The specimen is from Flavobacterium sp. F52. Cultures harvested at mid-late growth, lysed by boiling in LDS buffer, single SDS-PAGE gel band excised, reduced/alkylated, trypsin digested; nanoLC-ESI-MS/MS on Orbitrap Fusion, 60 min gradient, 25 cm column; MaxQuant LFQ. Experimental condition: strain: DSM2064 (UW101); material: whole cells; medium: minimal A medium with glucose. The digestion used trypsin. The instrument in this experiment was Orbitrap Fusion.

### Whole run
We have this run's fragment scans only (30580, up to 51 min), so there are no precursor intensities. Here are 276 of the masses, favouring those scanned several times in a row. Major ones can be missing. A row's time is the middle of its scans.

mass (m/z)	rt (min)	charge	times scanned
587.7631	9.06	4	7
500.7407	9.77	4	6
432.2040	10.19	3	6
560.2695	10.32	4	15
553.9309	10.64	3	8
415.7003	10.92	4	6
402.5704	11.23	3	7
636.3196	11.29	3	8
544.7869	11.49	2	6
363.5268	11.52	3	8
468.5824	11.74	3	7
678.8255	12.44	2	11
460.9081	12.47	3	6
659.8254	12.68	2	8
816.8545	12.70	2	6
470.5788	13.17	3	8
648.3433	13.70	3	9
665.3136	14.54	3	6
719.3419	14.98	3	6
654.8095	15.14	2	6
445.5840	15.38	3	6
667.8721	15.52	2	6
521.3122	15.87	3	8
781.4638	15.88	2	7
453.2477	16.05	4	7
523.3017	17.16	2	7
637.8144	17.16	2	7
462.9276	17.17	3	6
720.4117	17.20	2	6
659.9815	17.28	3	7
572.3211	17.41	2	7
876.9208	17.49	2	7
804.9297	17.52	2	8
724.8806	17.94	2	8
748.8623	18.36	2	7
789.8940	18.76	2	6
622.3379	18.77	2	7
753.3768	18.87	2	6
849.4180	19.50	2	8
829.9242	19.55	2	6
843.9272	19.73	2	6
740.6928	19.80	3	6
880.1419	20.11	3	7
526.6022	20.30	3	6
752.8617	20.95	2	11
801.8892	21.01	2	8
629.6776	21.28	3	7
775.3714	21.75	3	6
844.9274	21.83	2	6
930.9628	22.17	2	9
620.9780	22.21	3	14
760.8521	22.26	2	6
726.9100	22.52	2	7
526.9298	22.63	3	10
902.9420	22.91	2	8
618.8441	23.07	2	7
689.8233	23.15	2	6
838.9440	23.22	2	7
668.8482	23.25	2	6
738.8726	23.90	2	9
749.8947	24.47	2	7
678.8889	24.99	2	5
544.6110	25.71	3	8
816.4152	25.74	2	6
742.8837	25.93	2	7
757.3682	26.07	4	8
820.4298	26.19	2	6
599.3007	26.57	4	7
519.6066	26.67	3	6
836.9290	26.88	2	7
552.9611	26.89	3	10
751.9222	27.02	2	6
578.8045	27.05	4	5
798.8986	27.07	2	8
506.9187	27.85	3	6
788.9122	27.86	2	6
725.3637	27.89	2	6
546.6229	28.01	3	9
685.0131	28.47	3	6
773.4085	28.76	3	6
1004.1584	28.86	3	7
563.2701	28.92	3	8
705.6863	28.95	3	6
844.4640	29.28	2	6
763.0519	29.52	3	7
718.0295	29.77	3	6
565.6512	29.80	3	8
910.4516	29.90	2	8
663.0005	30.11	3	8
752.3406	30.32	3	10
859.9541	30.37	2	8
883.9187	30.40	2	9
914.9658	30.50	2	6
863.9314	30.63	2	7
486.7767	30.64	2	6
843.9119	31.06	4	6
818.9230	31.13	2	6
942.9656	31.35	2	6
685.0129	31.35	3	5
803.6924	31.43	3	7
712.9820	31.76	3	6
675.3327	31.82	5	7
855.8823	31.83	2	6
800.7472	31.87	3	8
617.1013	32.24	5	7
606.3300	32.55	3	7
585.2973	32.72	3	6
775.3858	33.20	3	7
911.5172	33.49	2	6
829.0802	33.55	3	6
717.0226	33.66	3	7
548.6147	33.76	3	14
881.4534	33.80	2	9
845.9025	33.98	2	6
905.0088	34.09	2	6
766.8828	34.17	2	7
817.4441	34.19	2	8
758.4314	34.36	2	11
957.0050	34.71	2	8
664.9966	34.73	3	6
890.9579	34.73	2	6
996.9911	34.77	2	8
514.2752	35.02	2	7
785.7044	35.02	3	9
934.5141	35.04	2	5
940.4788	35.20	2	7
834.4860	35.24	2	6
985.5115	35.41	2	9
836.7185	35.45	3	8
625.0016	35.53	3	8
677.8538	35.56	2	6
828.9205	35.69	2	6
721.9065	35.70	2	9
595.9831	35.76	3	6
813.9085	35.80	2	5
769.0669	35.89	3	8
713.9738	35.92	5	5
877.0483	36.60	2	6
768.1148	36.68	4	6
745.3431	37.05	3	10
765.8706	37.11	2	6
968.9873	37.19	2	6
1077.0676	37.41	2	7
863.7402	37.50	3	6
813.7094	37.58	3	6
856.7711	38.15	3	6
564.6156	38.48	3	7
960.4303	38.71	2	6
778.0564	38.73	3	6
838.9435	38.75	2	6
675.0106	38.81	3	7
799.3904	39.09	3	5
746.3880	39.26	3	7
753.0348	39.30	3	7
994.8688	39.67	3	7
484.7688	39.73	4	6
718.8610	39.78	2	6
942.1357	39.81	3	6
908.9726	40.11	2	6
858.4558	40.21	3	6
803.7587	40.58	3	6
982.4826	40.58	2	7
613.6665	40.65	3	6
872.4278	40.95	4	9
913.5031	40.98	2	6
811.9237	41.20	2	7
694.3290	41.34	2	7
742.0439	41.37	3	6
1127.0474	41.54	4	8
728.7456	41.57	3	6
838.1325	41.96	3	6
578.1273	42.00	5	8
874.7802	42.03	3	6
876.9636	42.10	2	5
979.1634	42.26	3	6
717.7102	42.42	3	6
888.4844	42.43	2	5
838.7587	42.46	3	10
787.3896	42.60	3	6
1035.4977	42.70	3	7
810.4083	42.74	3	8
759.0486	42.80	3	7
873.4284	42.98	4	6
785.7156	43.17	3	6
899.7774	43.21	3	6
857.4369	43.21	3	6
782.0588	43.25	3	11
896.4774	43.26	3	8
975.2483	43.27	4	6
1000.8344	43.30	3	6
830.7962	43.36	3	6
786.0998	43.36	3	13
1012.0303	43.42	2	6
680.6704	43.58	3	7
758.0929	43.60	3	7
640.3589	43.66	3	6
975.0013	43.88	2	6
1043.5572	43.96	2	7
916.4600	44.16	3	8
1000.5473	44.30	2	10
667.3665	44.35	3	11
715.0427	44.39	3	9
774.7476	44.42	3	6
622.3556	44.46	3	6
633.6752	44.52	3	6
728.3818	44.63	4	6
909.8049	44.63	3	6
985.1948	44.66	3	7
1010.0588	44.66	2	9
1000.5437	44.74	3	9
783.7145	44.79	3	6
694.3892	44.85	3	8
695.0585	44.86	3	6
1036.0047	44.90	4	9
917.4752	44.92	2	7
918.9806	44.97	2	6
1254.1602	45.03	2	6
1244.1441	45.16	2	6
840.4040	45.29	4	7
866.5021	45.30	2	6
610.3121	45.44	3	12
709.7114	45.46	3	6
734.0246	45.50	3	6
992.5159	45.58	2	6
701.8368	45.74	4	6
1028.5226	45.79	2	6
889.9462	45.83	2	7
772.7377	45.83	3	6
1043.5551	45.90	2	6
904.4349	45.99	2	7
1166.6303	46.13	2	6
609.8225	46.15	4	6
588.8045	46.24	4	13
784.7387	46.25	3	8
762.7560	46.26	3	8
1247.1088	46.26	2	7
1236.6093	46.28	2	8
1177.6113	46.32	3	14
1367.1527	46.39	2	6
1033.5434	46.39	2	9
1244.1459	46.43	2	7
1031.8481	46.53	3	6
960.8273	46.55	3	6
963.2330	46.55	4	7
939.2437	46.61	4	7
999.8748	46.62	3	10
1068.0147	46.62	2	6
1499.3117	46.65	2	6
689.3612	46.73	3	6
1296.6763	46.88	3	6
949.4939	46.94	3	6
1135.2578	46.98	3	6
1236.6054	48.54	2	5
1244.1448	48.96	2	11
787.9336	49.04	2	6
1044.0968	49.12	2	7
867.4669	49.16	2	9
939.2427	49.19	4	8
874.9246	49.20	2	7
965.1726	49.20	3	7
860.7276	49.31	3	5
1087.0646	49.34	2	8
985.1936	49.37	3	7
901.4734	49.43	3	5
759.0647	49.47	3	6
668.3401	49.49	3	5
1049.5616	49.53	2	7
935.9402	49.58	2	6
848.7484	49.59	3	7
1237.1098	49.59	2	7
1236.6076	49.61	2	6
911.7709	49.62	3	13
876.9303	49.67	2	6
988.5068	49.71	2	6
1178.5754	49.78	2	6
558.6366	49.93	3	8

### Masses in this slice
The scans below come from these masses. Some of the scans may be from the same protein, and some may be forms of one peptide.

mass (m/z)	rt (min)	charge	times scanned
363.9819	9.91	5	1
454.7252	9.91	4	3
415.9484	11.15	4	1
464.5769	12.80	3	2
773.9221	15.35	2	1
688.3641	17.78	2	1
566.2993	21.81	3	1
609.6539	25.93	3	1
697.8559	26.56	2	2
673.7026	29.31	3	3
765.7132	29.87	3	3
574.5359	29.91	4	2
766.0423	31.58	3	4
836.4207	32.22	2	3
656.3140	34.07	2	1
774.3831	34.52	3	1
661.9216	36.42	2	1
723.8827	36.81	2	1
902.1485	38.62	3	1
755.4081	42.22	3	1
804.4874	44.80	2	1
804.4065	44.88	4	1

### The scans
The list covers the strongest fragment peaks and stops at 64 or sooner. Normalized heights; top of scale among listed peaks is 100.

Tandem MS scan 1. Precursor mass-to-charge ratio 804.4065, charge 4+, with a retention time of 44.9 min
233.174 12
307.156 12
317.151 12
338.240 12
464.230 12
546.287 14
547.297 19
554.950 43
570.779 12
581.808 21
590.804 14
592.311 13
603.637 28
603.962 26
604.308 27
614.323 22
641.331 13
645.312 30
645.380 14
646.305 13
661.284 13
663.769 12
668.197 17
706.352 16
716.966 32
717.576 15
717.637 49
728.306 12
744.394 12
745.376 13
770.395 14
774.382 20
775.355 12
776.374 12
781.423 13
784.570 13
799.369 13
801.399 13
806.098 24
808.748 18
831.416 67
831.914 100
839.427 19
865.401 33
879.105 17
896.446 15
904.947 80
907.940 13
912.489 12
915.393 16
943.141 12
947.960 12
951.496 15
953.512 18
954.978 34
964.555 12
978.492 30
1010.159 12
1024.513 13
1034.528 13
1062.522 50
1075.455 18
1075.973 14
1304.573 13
First choice: APIYFASDLISEVFPSDLIGDYQFHNKK (toss-up)
Peak assignments:
ion	m/z
b5	592.31
y15+++	603.64
y13-NH3++	774.38
y14++	831.42
y14++ iso1	831.91
b8	865.40
y15++	904.95
b9	978.49
y18++	1062.52

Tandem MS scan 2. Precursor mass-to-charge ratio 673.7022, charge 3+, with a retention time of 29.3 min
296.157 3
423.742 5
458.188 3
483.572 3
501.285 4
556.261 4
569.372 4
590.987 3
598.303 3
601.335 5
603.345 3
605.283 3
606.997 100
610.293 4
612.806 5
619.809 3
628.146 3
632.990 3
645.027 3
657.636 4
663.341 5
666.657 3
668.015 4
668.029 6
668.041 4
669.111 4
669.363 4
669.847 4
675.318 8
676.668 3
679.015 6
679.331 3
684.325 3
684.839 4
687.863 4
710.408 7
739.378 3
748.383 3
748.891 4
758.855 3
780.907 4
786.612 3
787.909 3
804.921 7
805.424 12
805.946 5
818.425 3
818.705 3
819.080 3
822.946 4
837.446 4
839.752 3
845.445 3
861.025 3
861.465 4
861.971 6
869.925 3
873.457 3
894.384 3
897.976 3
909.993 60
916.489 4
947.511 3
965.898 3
First choice: SLPLIKEEYKTDDNLIK (very likely)
Protein: Fe-S metabolism associated SufE (NU08_0772, A0A444W2S8, Flavobacterium anhuiense)
Peak assignments:
ion	m/z
int. DDNL	458.19
b10++	601.34
y15+++	607.00
y10++	619.81
parent-NH3+++	668.03
y11-H2O++	675.32
y11++	684.33
int. PLIKEE	710.41
y12-H2O++	739.38
y12++	748.38
y12++ iso1	748.89
y13++	804.92
y13++ iso1	805.42
y7	818.43
y14++	861.47
y14++ iso1	861.97
y15++	909.99

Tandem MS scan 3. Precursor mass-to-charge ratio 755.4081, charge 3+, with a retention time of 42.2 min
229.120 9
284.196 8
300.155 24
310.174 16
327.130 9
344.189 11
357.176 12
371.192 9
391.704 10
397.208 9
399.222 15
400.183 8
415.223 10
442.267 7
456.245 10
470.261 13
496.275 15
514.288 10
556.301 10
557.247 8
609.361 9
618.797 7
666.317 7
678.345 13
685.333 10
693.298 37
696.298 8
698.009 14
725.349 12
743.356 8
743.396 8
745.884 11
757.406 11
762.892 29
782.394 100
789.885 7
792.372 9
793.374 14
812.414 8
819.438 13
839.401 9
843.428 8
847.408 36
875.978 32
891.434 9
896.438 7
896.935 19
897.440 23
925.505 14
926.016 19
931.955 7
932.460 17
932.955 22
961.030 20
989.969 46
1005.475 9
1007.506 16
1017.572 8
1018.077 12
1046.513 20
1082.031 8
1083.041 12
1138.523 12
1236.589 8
First choice: ETIAVLLGISKDEIPEIMHR (very likely)
Peak assignments:
ion	m/z
y6++	391.70
b4-H2O	397.21
b4	415.22
b5-H2O	496.28
b5	514.29
y4	556.30
b6-H2O	609.36
y5	685.33
y13++	762.89
y6	782.39
y14++	819.44
y15++	875.98
y16++	925.51
y17++	961.03
y8-NH3	1007.51
y18++	1017.57
y18++ iso1	1018.08
Probable second peptide in the scan: VAIDAVNETIVMNVVHMDYK [z=3] - b3 284.20, y2 310.17, b4 399.22, b5 470.26, y5 693.30, y6 792.37, b8 812.41, y7 891.43, y8 1005.48

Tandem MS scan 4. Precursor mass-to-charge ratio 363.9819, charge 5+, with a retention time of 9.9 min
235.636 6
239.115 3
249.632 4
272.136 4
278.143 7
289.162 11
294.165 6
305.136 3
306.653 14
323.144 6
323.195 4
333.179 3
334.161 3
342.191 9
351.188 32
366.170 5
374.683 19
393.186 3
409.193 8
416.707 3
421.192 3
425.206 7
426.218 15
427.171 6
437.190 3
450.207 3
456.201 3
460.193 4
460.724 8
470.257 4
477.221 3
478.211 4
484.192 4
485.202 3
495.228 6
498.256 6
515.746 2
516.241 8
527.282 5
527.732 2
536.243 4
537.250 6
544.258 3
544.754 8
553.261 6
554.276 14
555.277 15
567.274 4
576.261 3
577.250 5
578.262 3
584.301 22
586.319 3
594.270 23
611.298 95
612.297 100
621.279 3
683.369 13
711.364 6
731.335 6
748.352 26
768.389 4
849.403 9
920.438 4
First choice: RHGFGGVGQATHGQHNR (near certain)
Protein: Large ribosomal subunit protein uL3 (rplC, A0AAC9D4B3, Flavobacterium anhuiense)
Peak assignments:
ion	m/z
b4++	249.63
y2-NH3	272.14
b5++	278.14
y2	289.16
b2	294.17
b6++	306.65
int. HGQ	323.14
a3	323.20
b3-H2O	333.18
b3-NH3	334.16
b3	351.19
y6-NH3++	366.17
y6++	374.68
y3-NH3	409.19
y7++	425.21
y3	426.22
int. GQHN	437.19
y8++	460.72
a4	470.26
b4	498.26
y9-H2O++	515.75
y9-NH3++	516.24
a5	527.28
y4-NH3	537.25
y10-H2O++	544.26
y10-NH3++	544.75
y10++	553.26
y4	554.28
b5	555.28
a6	584.30
y5-NH3	594.27
y5	611.30
b6	612.30
a7	683.37
b7	711.36
y6-NH3	731.34
y6	748.35
b8	768.39
y7	849.40
y8	920.44

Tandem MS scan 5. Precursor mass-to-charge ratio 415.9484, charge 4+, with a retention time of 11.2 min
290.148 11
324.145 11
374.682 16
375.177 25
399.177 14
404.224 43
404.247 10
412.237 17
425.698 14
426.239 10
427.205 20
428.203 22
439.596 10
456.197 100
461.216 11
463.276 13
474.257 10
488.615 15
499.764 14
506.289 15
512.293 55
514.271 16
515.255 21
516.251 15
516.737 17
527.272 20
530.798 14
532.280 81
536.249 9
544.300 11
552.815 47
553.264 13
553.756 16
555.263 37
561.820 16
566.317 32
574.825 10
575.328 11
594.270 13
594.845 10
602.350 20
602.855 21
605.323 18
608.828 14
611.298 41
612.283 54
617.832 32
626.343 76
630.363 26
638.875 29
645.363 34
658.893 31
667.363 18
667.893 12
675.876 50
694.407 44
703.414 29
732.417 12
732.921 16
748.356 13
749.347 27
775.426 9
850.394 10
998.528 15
First choice: HGFGGVGQATHGQHN(+0.98)R (near certain)
Protein: Large ribosomal subunit protein uL3 (rplC, A0AAC9D4B3, Flavobacterium anhuiense)
Peak assignments:
ion	m/z
y2	290.15
b3-H2O	324.15
y6++	375.18
b4	399.18
y7++	425.70
y3	427.21
a5	428.20
b5	456.20
y8++	461.22
b11-H2O++	516.25
b11-NH3++	516.74
a6	527.27
b12++	553.76
b6	555.26
b7-H2O	594.27
b7	612.28
y6	749.35
y7	850.39

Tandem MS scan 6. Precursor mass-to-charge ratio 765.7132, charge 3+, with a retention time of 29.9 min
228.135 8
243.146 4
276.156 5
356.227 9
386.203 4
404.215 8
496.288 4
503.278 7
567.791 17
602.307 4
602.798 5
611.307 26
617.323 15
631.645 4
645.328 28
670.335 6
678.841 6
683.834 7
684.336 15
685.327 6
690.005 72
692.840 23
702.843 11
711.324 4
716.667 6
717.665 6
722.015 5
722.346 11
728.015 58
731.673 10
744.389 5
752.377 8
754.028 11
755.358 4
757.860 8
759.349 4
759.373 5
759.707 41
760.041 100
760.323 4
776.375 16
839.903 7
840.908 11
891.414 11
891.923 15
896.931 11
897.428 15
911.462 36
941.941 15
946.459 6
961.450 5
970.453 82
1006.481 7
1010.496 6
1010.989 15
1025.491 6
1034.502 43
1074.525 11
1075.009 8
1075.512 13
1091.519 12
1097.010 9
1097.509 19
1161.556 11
First choice: INKGTTEFDKSYFFNVQEK (near certain)
Peak assignments:
ion	m/z
b2	228.14
int. NK	243.15
y2	276.16
b3	356.23
y3-H2O	386.20
y3	404.22
b5-H2O	496.29
y4	503.28
b10++	567.79
b11-H2O++	602.31
b11-NH3++	602.80
b11++	611.31
y5	617.32
y10++	645.33
b12-H2O++	683.83
b12-NH3++	684.34
y17+++	690.01
b12++	692.84
y11++	702.84
y18+++	728.02
b7	744.39
b13-NH3++	757.86
parent-H2O+++	759.71
parent-NH3+++	760.04
y12++	776.38
b14++	839.90
y13++	840.91
y14++	891.41
y14++ iso1	891.92
b15++	896.93
b15++ iso1	897.43
y7	911.46
y15++	941.94
b16++	946.46
y16-H2O++	961.45
y16++	970.45
b9	1006.48
b17++	1010.50
y17-H2O++	1025.49
y17++	1034.50
y8	1074.53
b18++	1075.01
b18++ iso1	1075.51
y18++	1091.52
y9	1161.56

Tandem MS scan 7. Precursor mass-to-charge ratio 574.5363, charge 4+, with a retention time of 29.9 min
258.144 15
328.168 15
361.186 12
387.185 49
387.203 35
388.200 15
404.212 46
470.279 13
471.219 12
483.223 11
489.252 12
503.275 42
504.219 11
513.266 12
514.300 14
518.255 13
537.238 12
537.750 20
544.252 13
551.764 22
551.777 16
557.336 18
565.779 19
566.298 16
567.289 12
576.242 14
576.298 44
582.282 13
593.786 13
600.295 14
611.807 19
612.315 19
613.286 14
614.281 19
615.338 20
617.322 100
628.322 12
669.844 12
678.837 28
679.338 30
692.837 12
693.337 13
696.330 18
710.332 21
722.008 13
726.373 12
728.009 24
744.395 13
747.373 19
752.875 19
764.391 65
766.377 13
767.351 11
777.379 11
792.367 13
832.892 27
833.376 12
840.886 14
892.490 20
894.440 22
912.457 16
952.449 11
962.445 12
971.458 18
Same neutral mass as scan 6, at another charge and at about the same time. Recurring here: scan 6's b7, b12++, y3, y4, y5 and y18+++.
First choice: INKGTTEFDKSYFFNVQEK (near certain)
Peak assignments:
ion	m/z
y2-H2O	258.14
int. FNV	361.19
y3-NH3	387.19
y3	404.21
int. NVQE	471.22
y4	503.28
b5	514.30
y5-NH3	600.30
b6	615.34
y5	617.32
b12++	692.84
b12++ iso1	693.34
b7-H2O	726.37
y18+++	728.01
b7	744.40
y6-NH3	747.37
y6	764.39
b13++	766.38
y13++	840.89
y7-NH3	894.44

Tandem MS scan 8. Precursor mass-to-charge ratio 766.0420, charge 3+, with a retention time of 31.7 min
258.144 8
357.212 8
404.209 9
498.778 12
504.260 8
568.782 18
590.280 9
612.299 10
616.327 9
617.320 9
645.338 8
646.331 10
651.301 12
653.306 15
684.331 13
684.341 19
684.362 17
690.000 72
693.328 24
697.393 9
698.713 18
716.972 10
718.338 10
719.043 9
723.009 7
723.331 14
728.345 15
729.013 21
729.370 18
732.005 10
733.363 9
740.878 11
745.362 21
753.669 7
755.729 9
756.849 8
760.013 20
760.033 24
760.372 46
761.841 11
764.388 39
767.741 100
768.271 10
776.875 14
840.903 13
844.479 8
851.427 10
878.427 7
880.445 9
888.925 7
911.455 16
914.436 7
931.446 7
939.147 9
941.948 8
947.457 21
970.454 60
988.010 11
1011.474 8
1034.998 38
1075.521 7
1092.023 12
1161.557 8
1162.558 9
Against scan 6, the neutral mass is about 0.99 Da heavier. The peaks in common include scan 6's y5, y7, y9, y10++, y13++, y15++, y16++ and y17+++. Moved by the same mass, divided by the ion's charge: scan 6's b3 to 357.21, b7 to 745.36, b12++ to 693.33, b18++ to 1075.52, y18++ to 1092.02.
First choice: IN(+0.98)KGTTEFDKSYFFNVQEK (very likely)
Peak assignments:
ion	m/z
b5++	258.14
b3	357.21
y3	404.21
b6	616.33
y5	617.32
y10++	645.34
b12-H2O++	684.33
y17+++	690.00
b12++	693.33
b7-NH3	728.35
b7	745.36
parent-H2O+++	760.03
parent-NH3+++	760.37
y6	764.39
y13++	840.90
b15-NH3++	888.93
y7	911.46
y15++	941.95
y16++	970.45
b18++	1075.52
y18++	1092.02
y9	1161.56
y9 iso1	1162.56

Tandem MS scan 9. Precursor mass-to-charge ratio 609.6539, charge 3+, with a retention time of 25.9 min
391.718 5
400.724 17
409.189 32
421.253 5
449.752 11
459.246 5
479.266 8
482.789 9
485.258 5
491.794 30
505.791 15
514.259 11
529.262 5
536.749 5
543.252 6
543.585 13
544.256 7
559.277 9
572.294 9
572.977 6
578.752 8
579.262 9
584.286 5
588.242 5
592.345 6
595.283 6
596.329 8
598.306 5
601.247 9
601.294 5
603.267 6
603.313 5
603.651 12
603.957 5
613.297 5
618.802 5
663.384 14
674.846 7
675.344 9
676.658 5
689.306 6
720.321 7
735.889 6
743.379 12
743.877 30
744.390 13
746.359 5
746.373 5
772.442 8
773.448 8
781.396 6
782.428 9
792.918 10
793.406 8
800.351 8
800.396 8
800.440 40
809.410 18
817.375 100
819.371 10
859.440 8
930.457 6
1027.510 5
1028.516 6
First choice: ELVHLAHPLPC(+57.02)TFHR (near certain)
Peak assignments:
ion	m/z
b7-H2O++	391.72
b7++	400.72
y6++	409.19
int. VHLA	421.25
y3	459.25
b4	479.27
b9++	505.79
y8++	514.26
b5	592.35
parent-H2O+++	603.65
b6	663.38
y11++	674.85
y11++ iso1	675.34
y5	720.32
y12++	743.38
a7	772.44
b7-H2O	782.43
y13++	792.92
y6-NH3	800.35
b7	800.44
y6	817.38
y7	930.46
y8	1027.51
y8 iso1	1028.52

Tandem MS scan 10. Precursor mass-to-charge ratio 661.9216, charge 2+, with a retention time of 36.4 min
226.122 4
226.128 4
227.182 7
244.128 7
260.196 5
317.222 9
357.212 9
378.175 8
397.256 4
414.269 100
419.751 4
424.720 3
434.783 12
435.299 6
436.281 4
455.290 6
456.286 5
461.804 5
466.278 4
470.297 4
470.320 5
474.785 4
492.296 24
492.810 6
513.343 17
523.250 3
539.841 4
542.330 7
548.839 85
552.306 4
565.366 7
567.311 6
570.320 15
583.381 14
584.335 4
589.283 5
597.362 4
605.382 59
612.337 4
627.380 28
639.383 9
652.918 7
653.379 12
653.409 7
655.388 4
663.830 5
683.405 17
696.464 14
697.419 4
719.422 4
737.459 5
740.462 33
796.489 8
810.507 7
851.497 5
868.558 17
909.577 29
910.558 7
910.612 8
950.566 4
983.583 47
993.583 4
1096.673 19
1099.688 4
First choice: ILLDKINVPGIK (near certain)
Peak assignments:
ion	m/z
int. DK	244.13
y2	260.20
y3	317.22
int. LDK	357.21
y4	414.27
y8++	434.78
b4	455.29
int. LLDK	470.30
y9++	492.30
y5	513.34
y10-H2O++	539.84
y10++	548.84
b5-H2O	565.37
b5	583.38
y11++	605.38
y6	627.38
parent-H2O++	652.92
parent-NH3++	653.41
b6	696.46
y7	740.46
b7	810.51
y8	868.56
b8	909.58
y9	983.58
y10	1096.67

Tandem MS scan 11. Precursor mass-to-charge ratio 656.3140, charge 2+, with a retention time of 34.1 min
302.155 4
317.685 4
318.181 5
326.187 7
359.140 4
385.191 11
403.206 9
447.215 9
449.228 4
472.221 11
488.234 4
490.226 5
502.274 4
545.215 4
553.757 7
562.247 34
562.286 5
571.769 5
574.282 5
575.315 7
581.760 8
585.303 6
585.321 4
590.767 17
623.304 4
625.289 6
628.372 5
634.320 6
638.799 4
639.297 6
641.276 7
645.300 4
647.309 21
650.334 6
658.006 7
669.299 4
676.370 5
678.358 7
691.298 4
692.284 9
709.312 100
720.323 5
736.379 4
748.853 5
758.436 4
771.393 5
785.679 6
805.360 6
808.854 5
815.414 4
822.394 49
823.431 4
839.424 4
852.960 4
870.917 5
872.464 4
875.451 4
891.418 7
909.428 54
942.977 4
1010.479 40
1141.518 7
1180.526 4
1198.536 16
First choice: IGMTSIFDENGK (near certain)
Protein: Large ribosomal subunit protein uL3 (rplC, A0AAC9D4B3, Flavobacterium anhuiense)
Peak assignments:
ion	m/z
b3	302.16
y3	318.18
b4-H2O	385.19
b4	403.21
y4	447.22
b5-H2O	472.22
b5	490.23
y5-NH3	545.22
y5	562.25
b6-H2O	585.30
y11-H2O++	590.77
parent-H2O++	647.31
y6-H2O	691.30
y6-NH3	692.28
y6	709.31
y7-NH3	805.36
y7	822.39
y8-H2O	891.42
y8	909.43
y9	1010.48
y10	1141.52
y11-H2O	1180.53
y11	1198.54

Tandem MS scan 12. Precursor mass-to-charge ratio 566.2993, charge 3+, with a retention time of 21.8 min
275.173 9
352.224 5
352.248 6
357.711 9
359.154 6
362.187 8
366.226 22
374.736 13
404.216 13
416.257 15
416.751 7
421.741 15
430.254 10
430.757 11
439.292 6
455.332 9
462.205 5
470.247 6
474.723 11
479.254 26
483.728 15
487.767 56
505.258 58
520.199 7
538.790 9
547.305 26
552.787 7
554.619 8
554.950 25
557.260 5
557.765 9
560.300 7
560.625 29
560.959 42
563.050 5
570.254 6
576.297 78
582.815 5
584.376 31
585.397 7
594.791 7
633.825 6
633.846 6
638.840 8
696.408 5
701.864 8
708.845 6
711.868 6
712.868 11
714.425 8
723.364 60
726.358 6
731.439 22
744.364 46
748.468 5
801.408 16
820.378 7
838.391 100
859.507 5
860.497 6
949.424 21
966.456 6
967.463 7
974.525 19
First choice: KKVVEFQDFATEQK (near certain)
Protein: Large ribosomal subunit protein uL3 (rplC, A0AAC9D4B3, Flavobacterium anhuiense)
Peak assignments:
ion	m/z
y2	275.17
b6-NH3++	357.71
int. TEQ	359.15
y6++	362.19
b6++	366.23
y3	404.22
b7-NH3++	421.74
b7++	430.25
b7++ iso1	430.76
b4	455.33
y8-H2O++	474.72
b8-NH3++	479.25
y8++	483.73
b8++	487.77
y4	505.26
int. EFQD	520.20
b9-NH3++	552.79
y9++	557.26
parent-H2O+++	560.30
parent-NH3+++	560.63
parent-NH3+++ iso1	560.96
y5	576.30
b5	584.38
b11-NH3++	638.84
b12++	711.87
b6-NH3	714.43
y6	723.36
b6	731.44
y7-H2O	820.38
y7	838.39
b7	859.51
y8-NH3	949.42
y8	966.46
y8 iso1	967.46
b8	974.53

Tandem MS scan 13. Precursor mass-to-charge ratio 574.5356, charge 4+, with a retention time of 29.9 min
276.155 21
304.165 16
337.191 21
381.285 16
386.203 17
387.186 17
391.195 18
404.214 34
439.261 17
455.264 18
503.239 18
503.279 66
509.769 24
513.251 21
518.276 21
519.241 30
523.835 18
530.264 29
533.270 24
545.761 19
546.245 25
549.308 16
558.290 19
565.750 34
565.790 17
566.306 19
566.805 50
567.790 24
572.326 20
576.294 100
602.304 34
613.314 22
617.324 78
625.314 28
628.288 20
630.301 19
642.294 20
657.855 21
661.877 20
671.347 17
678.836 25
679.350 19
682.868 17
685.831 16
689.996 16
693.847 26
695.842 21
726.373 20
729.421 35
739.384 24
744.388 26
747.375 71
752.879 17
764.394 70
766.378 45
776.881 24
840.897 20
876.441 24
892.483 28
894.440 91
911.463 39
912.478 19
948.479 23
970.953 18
The same precursor as scan 7 and at about the same time. Shared peaks include that scan's b7, b13++, y3, y4, y5, y6 and y13++.
First choice: INKGTTEFDKSYFFNVQEK (near certain)
Peak assignments:
ion	m/z
y2	276.16
y3-H2O	386.20
y3-NH3	387.19
int. FDK	391.20
y3	404.21
y4	503.28
b10++	567.79
b11-H2O++	602.30
y5	617.32
y17+++	690.00
y11-H2O++	693.85
b7-H2O	726.37
b7	744.39
y6-NH3	747.38
y6	764.39
b13++	766.38
y13++	840.90
y7-NH3	894.44
y7	911.46

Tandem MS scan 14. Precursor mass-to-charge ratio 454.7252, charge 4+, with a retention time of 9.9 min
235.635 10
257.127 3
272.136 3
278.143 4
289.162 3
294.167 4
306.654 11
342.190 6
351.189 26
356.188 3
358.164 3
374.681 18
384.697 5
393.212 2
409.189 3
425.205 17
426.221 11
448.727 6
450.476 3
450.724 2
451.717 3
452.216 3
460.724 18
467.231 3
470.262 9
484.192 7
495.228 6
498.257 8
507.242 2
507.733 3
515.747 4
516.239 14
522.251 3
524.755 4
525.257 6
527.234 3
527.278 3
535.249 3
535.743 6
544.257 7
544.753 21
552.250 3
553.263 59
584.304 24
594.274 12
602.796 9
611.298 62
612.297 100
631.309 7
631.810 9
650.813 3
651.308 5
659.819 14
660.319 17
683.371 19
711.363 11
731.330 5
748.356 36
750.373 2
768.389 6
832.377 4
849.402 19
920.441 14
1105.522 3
Same neutral mass as scan 4, in a different charge state and at about the same time. Recurring here: scan 4's y5, y6, y6++, y7, y7++, y8, y8++ and y10++.
First choice: RHGFGGVGQATHGQHNR (near certain)
Protein: Large ribosomal subunit protein uL3 (rplC, A0AAC9D4B3, Flavobacterium anhuiense)
Peak assignments:
ion	m/z
y2-NH3	272.14
b5++	278.14
y2	289.16
b2	294.17
b6++	306.65
b3	351.19
b7++	356.19
y6++	374.68
b8++	384.70
y3-NH3	409.19
y7++	425.21
y3	426.22
b9++	448.73
parent-NH3++++	450.48
parent-NH3++++ iso1	450.72
y8-H2O++	451.72
y8-NH3++	452.22
y8++	460.72
a4	470.26
b4	498.26
y9-H2O++	515.75
y9-NH3++	516.24
y9++	524.76
y10-H2O++	544.26
y10-NH3++	544.75
y10++	553.26
a6	584.30
y5-NH3	594.27
y11++	602.80
y5	611.30
b6	612.30
y12++	631.31
b13++	631.81
y13-H2O++	650.81
y13-NH3++	651.31
y13++	659.82
y13++ iso1	660.32
a7	683.37
b7	711.36
y6-NH3	731.33
y6	748.36
b8-H2O	750.37
b8	768.39
y7-NH3	832.38
y7	849.40
y8	920.44
y10	1105.52

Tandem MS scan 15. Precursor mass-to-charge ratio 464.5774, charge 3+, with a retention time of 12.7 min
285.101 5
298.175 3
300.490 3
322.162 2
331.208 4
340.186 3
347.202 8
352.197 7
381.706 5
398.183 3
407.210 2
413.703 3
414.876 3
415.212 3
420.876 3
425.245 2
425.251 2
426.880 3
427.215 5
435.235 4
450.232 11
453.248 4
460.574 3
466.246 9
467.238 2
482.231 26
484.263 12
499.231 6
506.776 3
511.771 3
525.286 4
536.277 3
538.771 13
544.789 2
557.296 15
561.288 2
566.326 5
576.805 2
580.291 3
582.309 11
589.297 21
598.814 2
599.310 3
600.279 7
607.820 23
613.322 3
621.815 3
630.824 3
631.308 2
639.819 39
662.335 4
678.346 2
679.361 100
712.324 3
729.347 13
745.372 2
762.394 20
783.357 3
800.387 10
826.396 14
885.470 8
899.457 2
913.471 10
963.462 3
First choice: ITTLHM(+15.99)PGGHGVR (near certain)
Protein: Biotin carboxylase (NU08_1642, A0A444W0N0, Flavobacterium anhuiense)
Peak assignments:
ion	m/z
int. HM(+15.99)	285.10
b3-H2O	298.18
y3	331.21
y7++	340.19
int. TLH	352.20
y8-CH4SO++	381.71
int. LHM(+15.99)	398.18
y8++	413.70
y12+++	426.88
y9-CH4SO++	450.23
y9++	482.23
int. TLHM(+15.99)	499.23
y10-CH4SO++	506.78
y5	525.29
y10++	538.77
y11-CH4SO++	557.30
b5	566.33
y11-H2O++	580.29
y6	582.31
y11++	589.30
y12-CH4SO++	607.82
y12-NH3++	631.31
y12++	639.82
y7-NH3	662.34
y7	679.36
y8-CH4SO	762.39
y8	826.40
y9-CH4SO	899.46
y9	963.46

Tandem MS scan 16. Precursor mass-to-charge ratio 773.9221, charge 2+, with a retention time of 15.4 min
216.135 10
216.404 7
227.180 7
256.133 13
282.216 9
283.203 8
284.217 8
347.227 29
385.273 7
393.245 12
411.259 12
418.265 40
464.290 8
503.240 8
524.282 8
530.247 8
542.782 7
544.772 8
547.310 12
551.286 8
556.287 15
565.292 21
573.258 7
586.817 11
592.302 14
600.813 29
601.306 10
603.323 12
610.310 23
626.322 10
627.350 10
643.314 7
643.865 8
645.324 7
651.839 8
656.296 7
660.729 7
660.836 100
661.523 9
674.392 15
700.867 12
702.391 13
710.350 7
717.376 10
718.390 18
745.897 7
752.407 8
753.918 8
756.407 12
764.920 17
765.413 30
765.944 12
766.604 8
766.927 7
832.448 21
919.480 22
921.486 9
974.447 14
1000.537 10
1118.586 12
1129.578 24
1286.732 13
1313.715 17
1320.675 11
First choice: LITTAQSREEAISK (near certain)
Protein: Biotin carboxylase (NU08_1642, A0A444W0N0, Flavobacterium anhuiense)
Peak assignments:
ion	m/z
y2-H2O	216.14
y3	347.23
b4-H2O	411.26
y4	418.27
y9++	524.28
y5	547.31
y10-NH3++	551.29
b10-H2O++	556.29
b10++	565.29
b11-NH3++	592.30
b11++	600.81
y11-H2O++	601.31
y11++	610.31
y12-H2O++	651.84
y12++	660.84
b13++	700.87
y13++	717.38
parent-H2O++	764.92
parent-NH3++	765.41
y7	832.45
y8	919.48
b9	1000.54
y10	1118.59
b10	1129.58
b12	1313.72
y12	1320.68

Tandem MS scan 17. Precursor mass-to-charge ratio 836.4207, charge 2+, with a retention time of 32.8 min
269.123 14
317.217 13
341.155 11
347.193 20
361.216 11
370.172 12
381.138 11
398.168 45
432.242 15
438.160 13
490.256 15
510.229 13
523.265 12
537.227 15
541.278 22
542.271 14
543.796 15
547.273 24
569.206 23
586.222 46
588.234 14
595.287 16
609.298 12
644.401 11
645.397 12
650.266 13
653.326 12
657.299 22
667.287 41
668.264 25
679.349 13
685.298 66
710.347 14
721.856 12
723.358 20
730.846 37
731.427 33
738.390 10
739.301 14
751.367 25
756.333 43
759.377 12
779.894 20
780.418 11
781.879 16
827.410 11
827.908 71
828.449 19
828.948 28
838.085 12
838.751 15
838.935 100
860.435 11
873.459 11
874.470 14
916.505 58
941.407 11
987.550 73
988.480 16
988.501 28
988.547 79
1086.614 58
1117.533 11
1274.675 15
First choice: GPNEGMVAGQSLVDAVK (near certain)
Peak assignments:
ion	m/z
b3	269.12
y3	317.22
a4	370.17
b4-NH3	381.14
b4	398.17
y4	432.24
b5-NH3	438.16
b6-NH3	569.21
b6	586.22
y6	644.40
a7	657.30
b7-H2O	667.29
b7-NH3	668.26
b7	685.30
y7	731.43
b8-NH3	739.30
b8	756.33
y15++	759.38
parent-H2O++	827.41
parent-NH3++	827.91
y9	916.51
b10	941.41
y10	987.55
y10 iso1	988.55
y11	1086.61
y13	1274.68

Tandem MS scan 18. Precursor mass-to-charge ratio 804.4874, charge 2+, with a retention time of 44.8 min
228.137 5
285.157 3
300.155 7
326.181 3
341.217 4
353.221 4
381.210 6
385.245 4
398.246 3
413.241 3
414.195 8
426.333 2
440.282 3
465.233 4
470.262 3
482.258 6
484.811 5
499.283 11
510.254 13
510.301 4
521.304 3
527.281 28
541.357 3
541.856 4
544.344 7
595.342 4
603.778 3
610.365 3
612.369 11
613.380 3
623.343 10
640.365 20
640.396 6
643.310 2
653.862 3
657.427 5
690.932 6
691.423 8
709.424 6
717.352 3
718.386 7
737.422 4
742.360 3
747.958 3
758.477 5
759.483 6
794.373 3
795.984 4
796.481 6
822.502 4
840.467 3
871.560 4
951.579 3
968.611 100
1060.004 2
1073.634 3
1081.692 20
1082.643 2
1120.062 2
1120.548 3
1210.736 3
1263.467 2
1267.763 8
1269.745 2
First choice: INLGELPLTLNAVLK (near certain)
Peak assignments:
ion	m/z
b2	228.14
int. NLG	285.16
int. LGE	300.16
b3	341.22
b4-NH3	381.21
b4	398.25
int. LGEL	413.24
int. NLGE	414.20
y9++	484.81
a5	499.28
b5-NH3	510.25
b5	527.28
y10++	541.36
y5	544.34
a6	612.37
b6-NH3	623.34
b6	640.37
y6-NH3	640.40
y6	657.43
y13++	690.93
a7	709.42
b7	737.42
y14++	747.96
y7	758.48
parent-NH3++	795.98
parent-NH3++ iso1	796.48
y8	871.56
y9-NH3	951.58
y9	968.61
y10	1081.69
y11	1210.74
y12	1267.76

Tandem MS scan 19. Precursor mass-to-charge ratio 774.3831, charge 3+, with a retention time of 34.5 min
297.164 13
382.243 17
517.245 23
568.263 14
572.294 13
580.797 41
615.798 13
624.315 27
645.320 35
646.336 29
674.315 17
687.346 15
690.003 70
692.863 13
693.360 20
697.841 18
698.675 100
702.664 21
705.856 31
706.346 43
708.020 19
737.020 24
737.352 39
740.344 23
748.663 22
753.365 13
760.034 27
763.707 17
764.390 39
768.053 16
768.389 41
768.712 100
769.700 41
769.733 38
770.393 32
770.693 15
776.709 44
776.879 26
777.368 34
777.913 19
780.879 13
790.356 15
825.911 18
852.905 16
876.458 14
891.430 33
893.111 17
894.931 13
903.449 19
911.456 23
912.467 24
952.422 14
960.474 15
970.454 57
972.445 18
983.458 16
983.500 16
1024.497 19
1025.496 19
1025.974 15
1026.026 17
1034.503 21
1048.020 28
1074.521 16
Relative to scan 6, the neutral mass is about 26.01 Da heavier. Recurring here: scan 6's y7, y8, y10++, y14++, y16++, y17++ and y17+++. Moved by the same mass, divided by the ion's charge: scan 6's b3 to 382.24, b7 to 770.39, b10++ to 580.80, b11++ to 624.32, b12++ to 705.86.
First choice: (+26.02)-INKGTTEFDKSYFFNVQEK (likely)
Peak assignments:
ion	m/z
b3	382.24
b10-NH3++	572.29
b10++	580.80
b11-NH3++	615.80
b11++	624.32
y10++	645.32
y17+++	690.00
b12++	705.86
b7-NH3	753.37
y6	764.39
parent-H2O+++	768.39
parent-NH3+++	768.71
b7	770.39
b14++	852.91
y14++	891.43
y7	911.46
y7 iso1	912.47
y16++	970.45
y17-H2O++	1025.50
y17-NH3++	1025.97
y17++	1034.50
y8	1074.52

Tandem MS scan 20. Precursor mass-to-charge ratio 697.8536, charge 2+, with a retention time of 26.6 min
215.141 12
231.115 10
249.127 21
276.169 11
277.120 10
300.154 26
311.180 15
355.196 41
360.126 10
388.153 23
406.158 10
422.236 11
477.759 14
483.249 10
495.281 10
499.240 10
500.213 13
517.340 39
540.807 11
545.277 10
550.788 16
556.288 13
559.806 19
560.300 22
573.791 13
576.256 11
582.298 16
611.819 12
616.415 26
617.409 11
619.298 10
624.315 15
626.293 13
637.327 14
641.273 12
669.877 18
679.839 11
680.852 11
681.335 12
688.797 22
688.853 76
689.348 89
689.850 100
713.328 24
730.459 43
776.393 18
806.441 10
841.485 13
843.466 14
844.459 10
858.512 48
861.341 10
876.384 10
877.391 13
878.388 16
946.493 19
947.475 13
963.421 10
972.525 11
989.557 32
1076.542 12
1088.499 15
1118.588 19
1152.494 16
First choice: EFEMQNVITRK (near certain)
Peak assignments:
ion	m/z
int. IT	215.14
a2	249.13
b2	277.12
b3-H2O	388.15
b3	406.16
y8++	495.28
y4	517.34
y9-H2O++	550.79
y9++	559.81
y5	616.42
parent-H2O++	688.85
parent-NH3++	689.35
parent-NH3++ iso1	689.85
y6	730.46
y7-NH3	841.49
y7	858.51
b7-NH3	861.34
b7	878.39
y8-NH3	972.53
y8	989.56
y9	1118.59
Probable second peptide in the scan: LEGMSYSQFM(+15.99)GK [z=2] - b3 300.15, y5 626.29, y6 713.33, y8 963.42

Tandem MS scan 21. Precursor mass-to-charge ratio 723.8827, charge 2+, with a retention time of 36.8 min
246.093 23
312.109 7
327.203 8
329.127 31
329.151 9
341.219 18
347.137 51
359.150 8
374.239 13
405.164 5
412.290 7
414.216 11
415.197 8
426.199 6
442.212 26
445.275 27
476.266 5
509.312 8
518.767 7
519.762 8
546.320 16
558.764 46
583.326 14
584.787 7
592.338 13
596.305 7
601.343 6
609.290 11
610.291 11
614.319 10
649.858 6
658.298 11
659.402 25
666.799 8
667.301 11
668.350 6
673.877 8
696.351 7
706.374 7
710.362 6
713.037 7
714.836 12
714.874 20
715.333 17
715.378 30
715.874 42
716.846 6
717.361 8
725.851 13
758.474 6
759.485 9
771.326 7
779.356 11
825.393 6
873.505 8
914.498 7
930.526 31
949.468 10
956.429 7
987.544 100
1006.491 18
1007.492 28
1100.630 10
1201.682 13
First choice: MNTIGGDVLTAINK (near certain)
Peak assignments:
ion	m/z
b2	246.09
b3-H2O	329.13
b3	347.14
y3	374.24
b4-H2O	442.21
y4	445.28
y5	546.32
y12-H2O++	592.34
y12++	601.34
y13-NH3++	649.86
y6	659.40
parent-H2O++	714.87
parent-NH3++	715.38
parent-NH3++ iso1	715.87
y7	758.47
b8-NH3	771.33
y8	873.51
y9	930.53
y10	987.54
y11	1100.63
y12	1201.68
Probable second peptide in the scan: LGVAVGGLGMDSLEK [z=2] - b4 341.22, y7 779.36, y9 949.47, y10 1006.49

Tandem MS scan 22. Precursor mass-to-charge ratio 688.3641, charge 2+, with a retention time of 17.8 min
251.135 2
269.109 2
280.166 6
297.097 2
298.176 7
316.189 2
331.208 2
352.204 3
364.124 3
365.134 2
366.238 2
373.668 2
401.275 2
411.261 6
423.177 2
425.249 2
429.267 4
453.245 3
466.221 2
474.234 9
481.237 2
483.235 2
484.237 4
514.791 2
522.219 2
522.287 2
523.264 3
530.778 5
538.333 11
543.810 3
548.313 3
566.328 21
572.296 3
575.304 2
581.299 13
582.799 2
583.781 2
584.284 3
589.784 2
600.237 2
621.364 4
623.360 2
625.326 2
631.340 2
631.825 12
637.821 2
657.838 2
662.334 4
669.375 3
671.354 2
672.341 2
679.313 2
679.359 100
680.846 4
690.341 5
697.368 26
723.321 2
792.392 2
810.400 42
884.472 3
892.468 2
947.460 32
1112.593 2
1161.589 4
Against scan 15, this peptide measures about 16.00 Da lighter. Recurring here: that scan's b5, y3 and y7. Shifted by that mass, divided by the ion's charge: that scan's y8 to 810.40, y9 to 947.46, y9++ to 474.23, y10++ to 530.78, y11++ to 581.30.
First choice: ITTLHMPGGHGVR (near certain)
Protein: Biotin carboxylase (NU08_1642, A0A444W0N0, Flavobacterium anhuiense)
Peak assignments:
ion	m/z
b3-H2O	298.18
b3	316.19
y3	331.21
a4	401.28
b4-H2O	411.26
int. HMPG	423.18
b4	429.27
int. TTLH	453.25
y9++	474.23
int. TLHM	483.24
b10++	523.26
y10++	530.78
a5	538.33
b5-H2O	548.31
b5	566.33
y11-H2O++	572.30
y11++	581.30
y12++	631.83
y7-NH3	662.33
a6	669.38
y7	679.36
b6	697.37
y8	810.40
y9	947.46
y11	1161.59

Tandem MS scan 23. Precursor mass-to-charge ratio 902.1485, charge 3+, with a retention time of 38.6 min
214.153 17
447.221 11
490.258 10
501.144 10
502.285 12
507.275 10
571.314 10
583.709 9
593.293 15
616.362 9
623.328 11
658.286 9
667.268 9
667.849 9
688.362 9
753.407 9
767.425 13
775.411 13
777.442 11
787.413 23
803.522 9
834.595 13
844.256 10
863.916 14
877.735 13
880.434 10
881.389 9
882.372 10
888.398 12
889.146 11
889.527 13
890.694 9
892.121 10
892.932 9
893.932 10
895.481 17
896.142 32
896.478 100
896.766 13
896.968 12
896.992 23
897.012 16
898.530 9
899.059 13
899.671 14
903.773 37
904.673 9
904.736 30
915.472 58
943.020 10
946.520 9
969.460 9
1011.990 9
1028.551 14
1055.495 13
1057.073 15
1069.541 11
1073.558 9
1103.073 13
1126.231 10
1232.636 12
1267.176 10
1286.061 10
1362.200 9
First choice: QITSYSIDKDGKLNLIQGDIPVMR (very likely)
Peak assignments:
ion	m/z
a2	214.15
y4	502.29
y10++	571.31
b5	593.29
b7-H2O	775.41
y14++	777.44
y7	787.41
b16++	895.48
parent-H2O+++	896.14
parent-NH3+++	896.48
y8	915.47
y9	1028.55

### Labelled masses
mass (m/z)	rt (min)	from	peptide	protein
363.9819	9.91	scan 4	RHGFGGVGQATHGQHNR	rplC
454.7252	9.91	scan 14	RHGFGGVGQATHGQHNR	rplC
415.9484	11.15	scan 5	HGFGGVGQATHGQHN(+0.98)R	rplC
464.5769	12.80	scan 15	ITTLHM(+15.99)PGGHGVR	Biotin carboxylase (A0A444W0N0)
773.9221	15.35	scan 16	LITTAQSREEAISK	Biotin carboxylase (A0A444W0N0)
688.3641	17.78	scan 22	ITTLHMPGGHGVR	Biotin carboxylase (A0A444W0N0)
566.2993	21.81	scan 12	KKVVEFQDFATEQK	rplC
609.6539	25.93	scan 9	ELVHLAHPLPC(+57.02)TFHR	-
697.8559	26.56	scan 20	EFEMQNVITRK	-
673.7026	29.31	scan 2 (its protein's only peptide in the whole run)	SLPLIKEEYKTDDNLIK	Fe-S metabolism associated SufE (A0A444W2S8) (rests on one peptide)
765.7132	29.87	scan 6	INKGTTEFDKSYFFNVQEK	-
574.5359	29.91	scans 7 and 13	INKGTTEFDKSYFFNVQEK	-
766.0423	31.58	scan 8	IN(+0.98)KGTTEFDKSYFFNVQEK	-
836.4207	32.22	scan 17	GPNEGMVAGQSLVDAVK	-
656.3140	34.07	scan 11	IGMTSIFDENGK	rplC
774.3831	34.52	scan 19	(+26.02)-INKGTTEFDKSYFFNVQEK (uncertain)	-
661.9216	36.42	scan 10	ILLDKINVPGIK	-
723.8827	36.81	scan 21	MNTIGGDVLTAINK	-
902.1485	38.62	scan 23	QITSYSIDKDGKLNLIQGDIPVMR	-
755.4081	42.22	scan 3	ETIAVLLGISKDEIPEIMHR	-
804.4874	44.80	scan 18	INLGELPLTLNAVLK	-
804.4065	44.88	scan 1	APIYFASDLISEVFPSDLIGDYQFHNKK (uncertain)	-

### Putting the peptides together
- Scans 4, 5, 11, 12 and 14: 4 peptides of Large ribosomal subunit protein uL3 (rplC, A0AAC9D4B3, Flavobacterium anhuiense). These scans cover residues 9-20, 77-90 and 123-139 of its 205 residues.
- Scans 15, 16 and 22: 2 peptides of Biotin carboxylase (NU08_1642, A0A444W0N0, Flavobacterium anhuiense). These scans cover residues 353-365 and 387-400 of its 448 residues.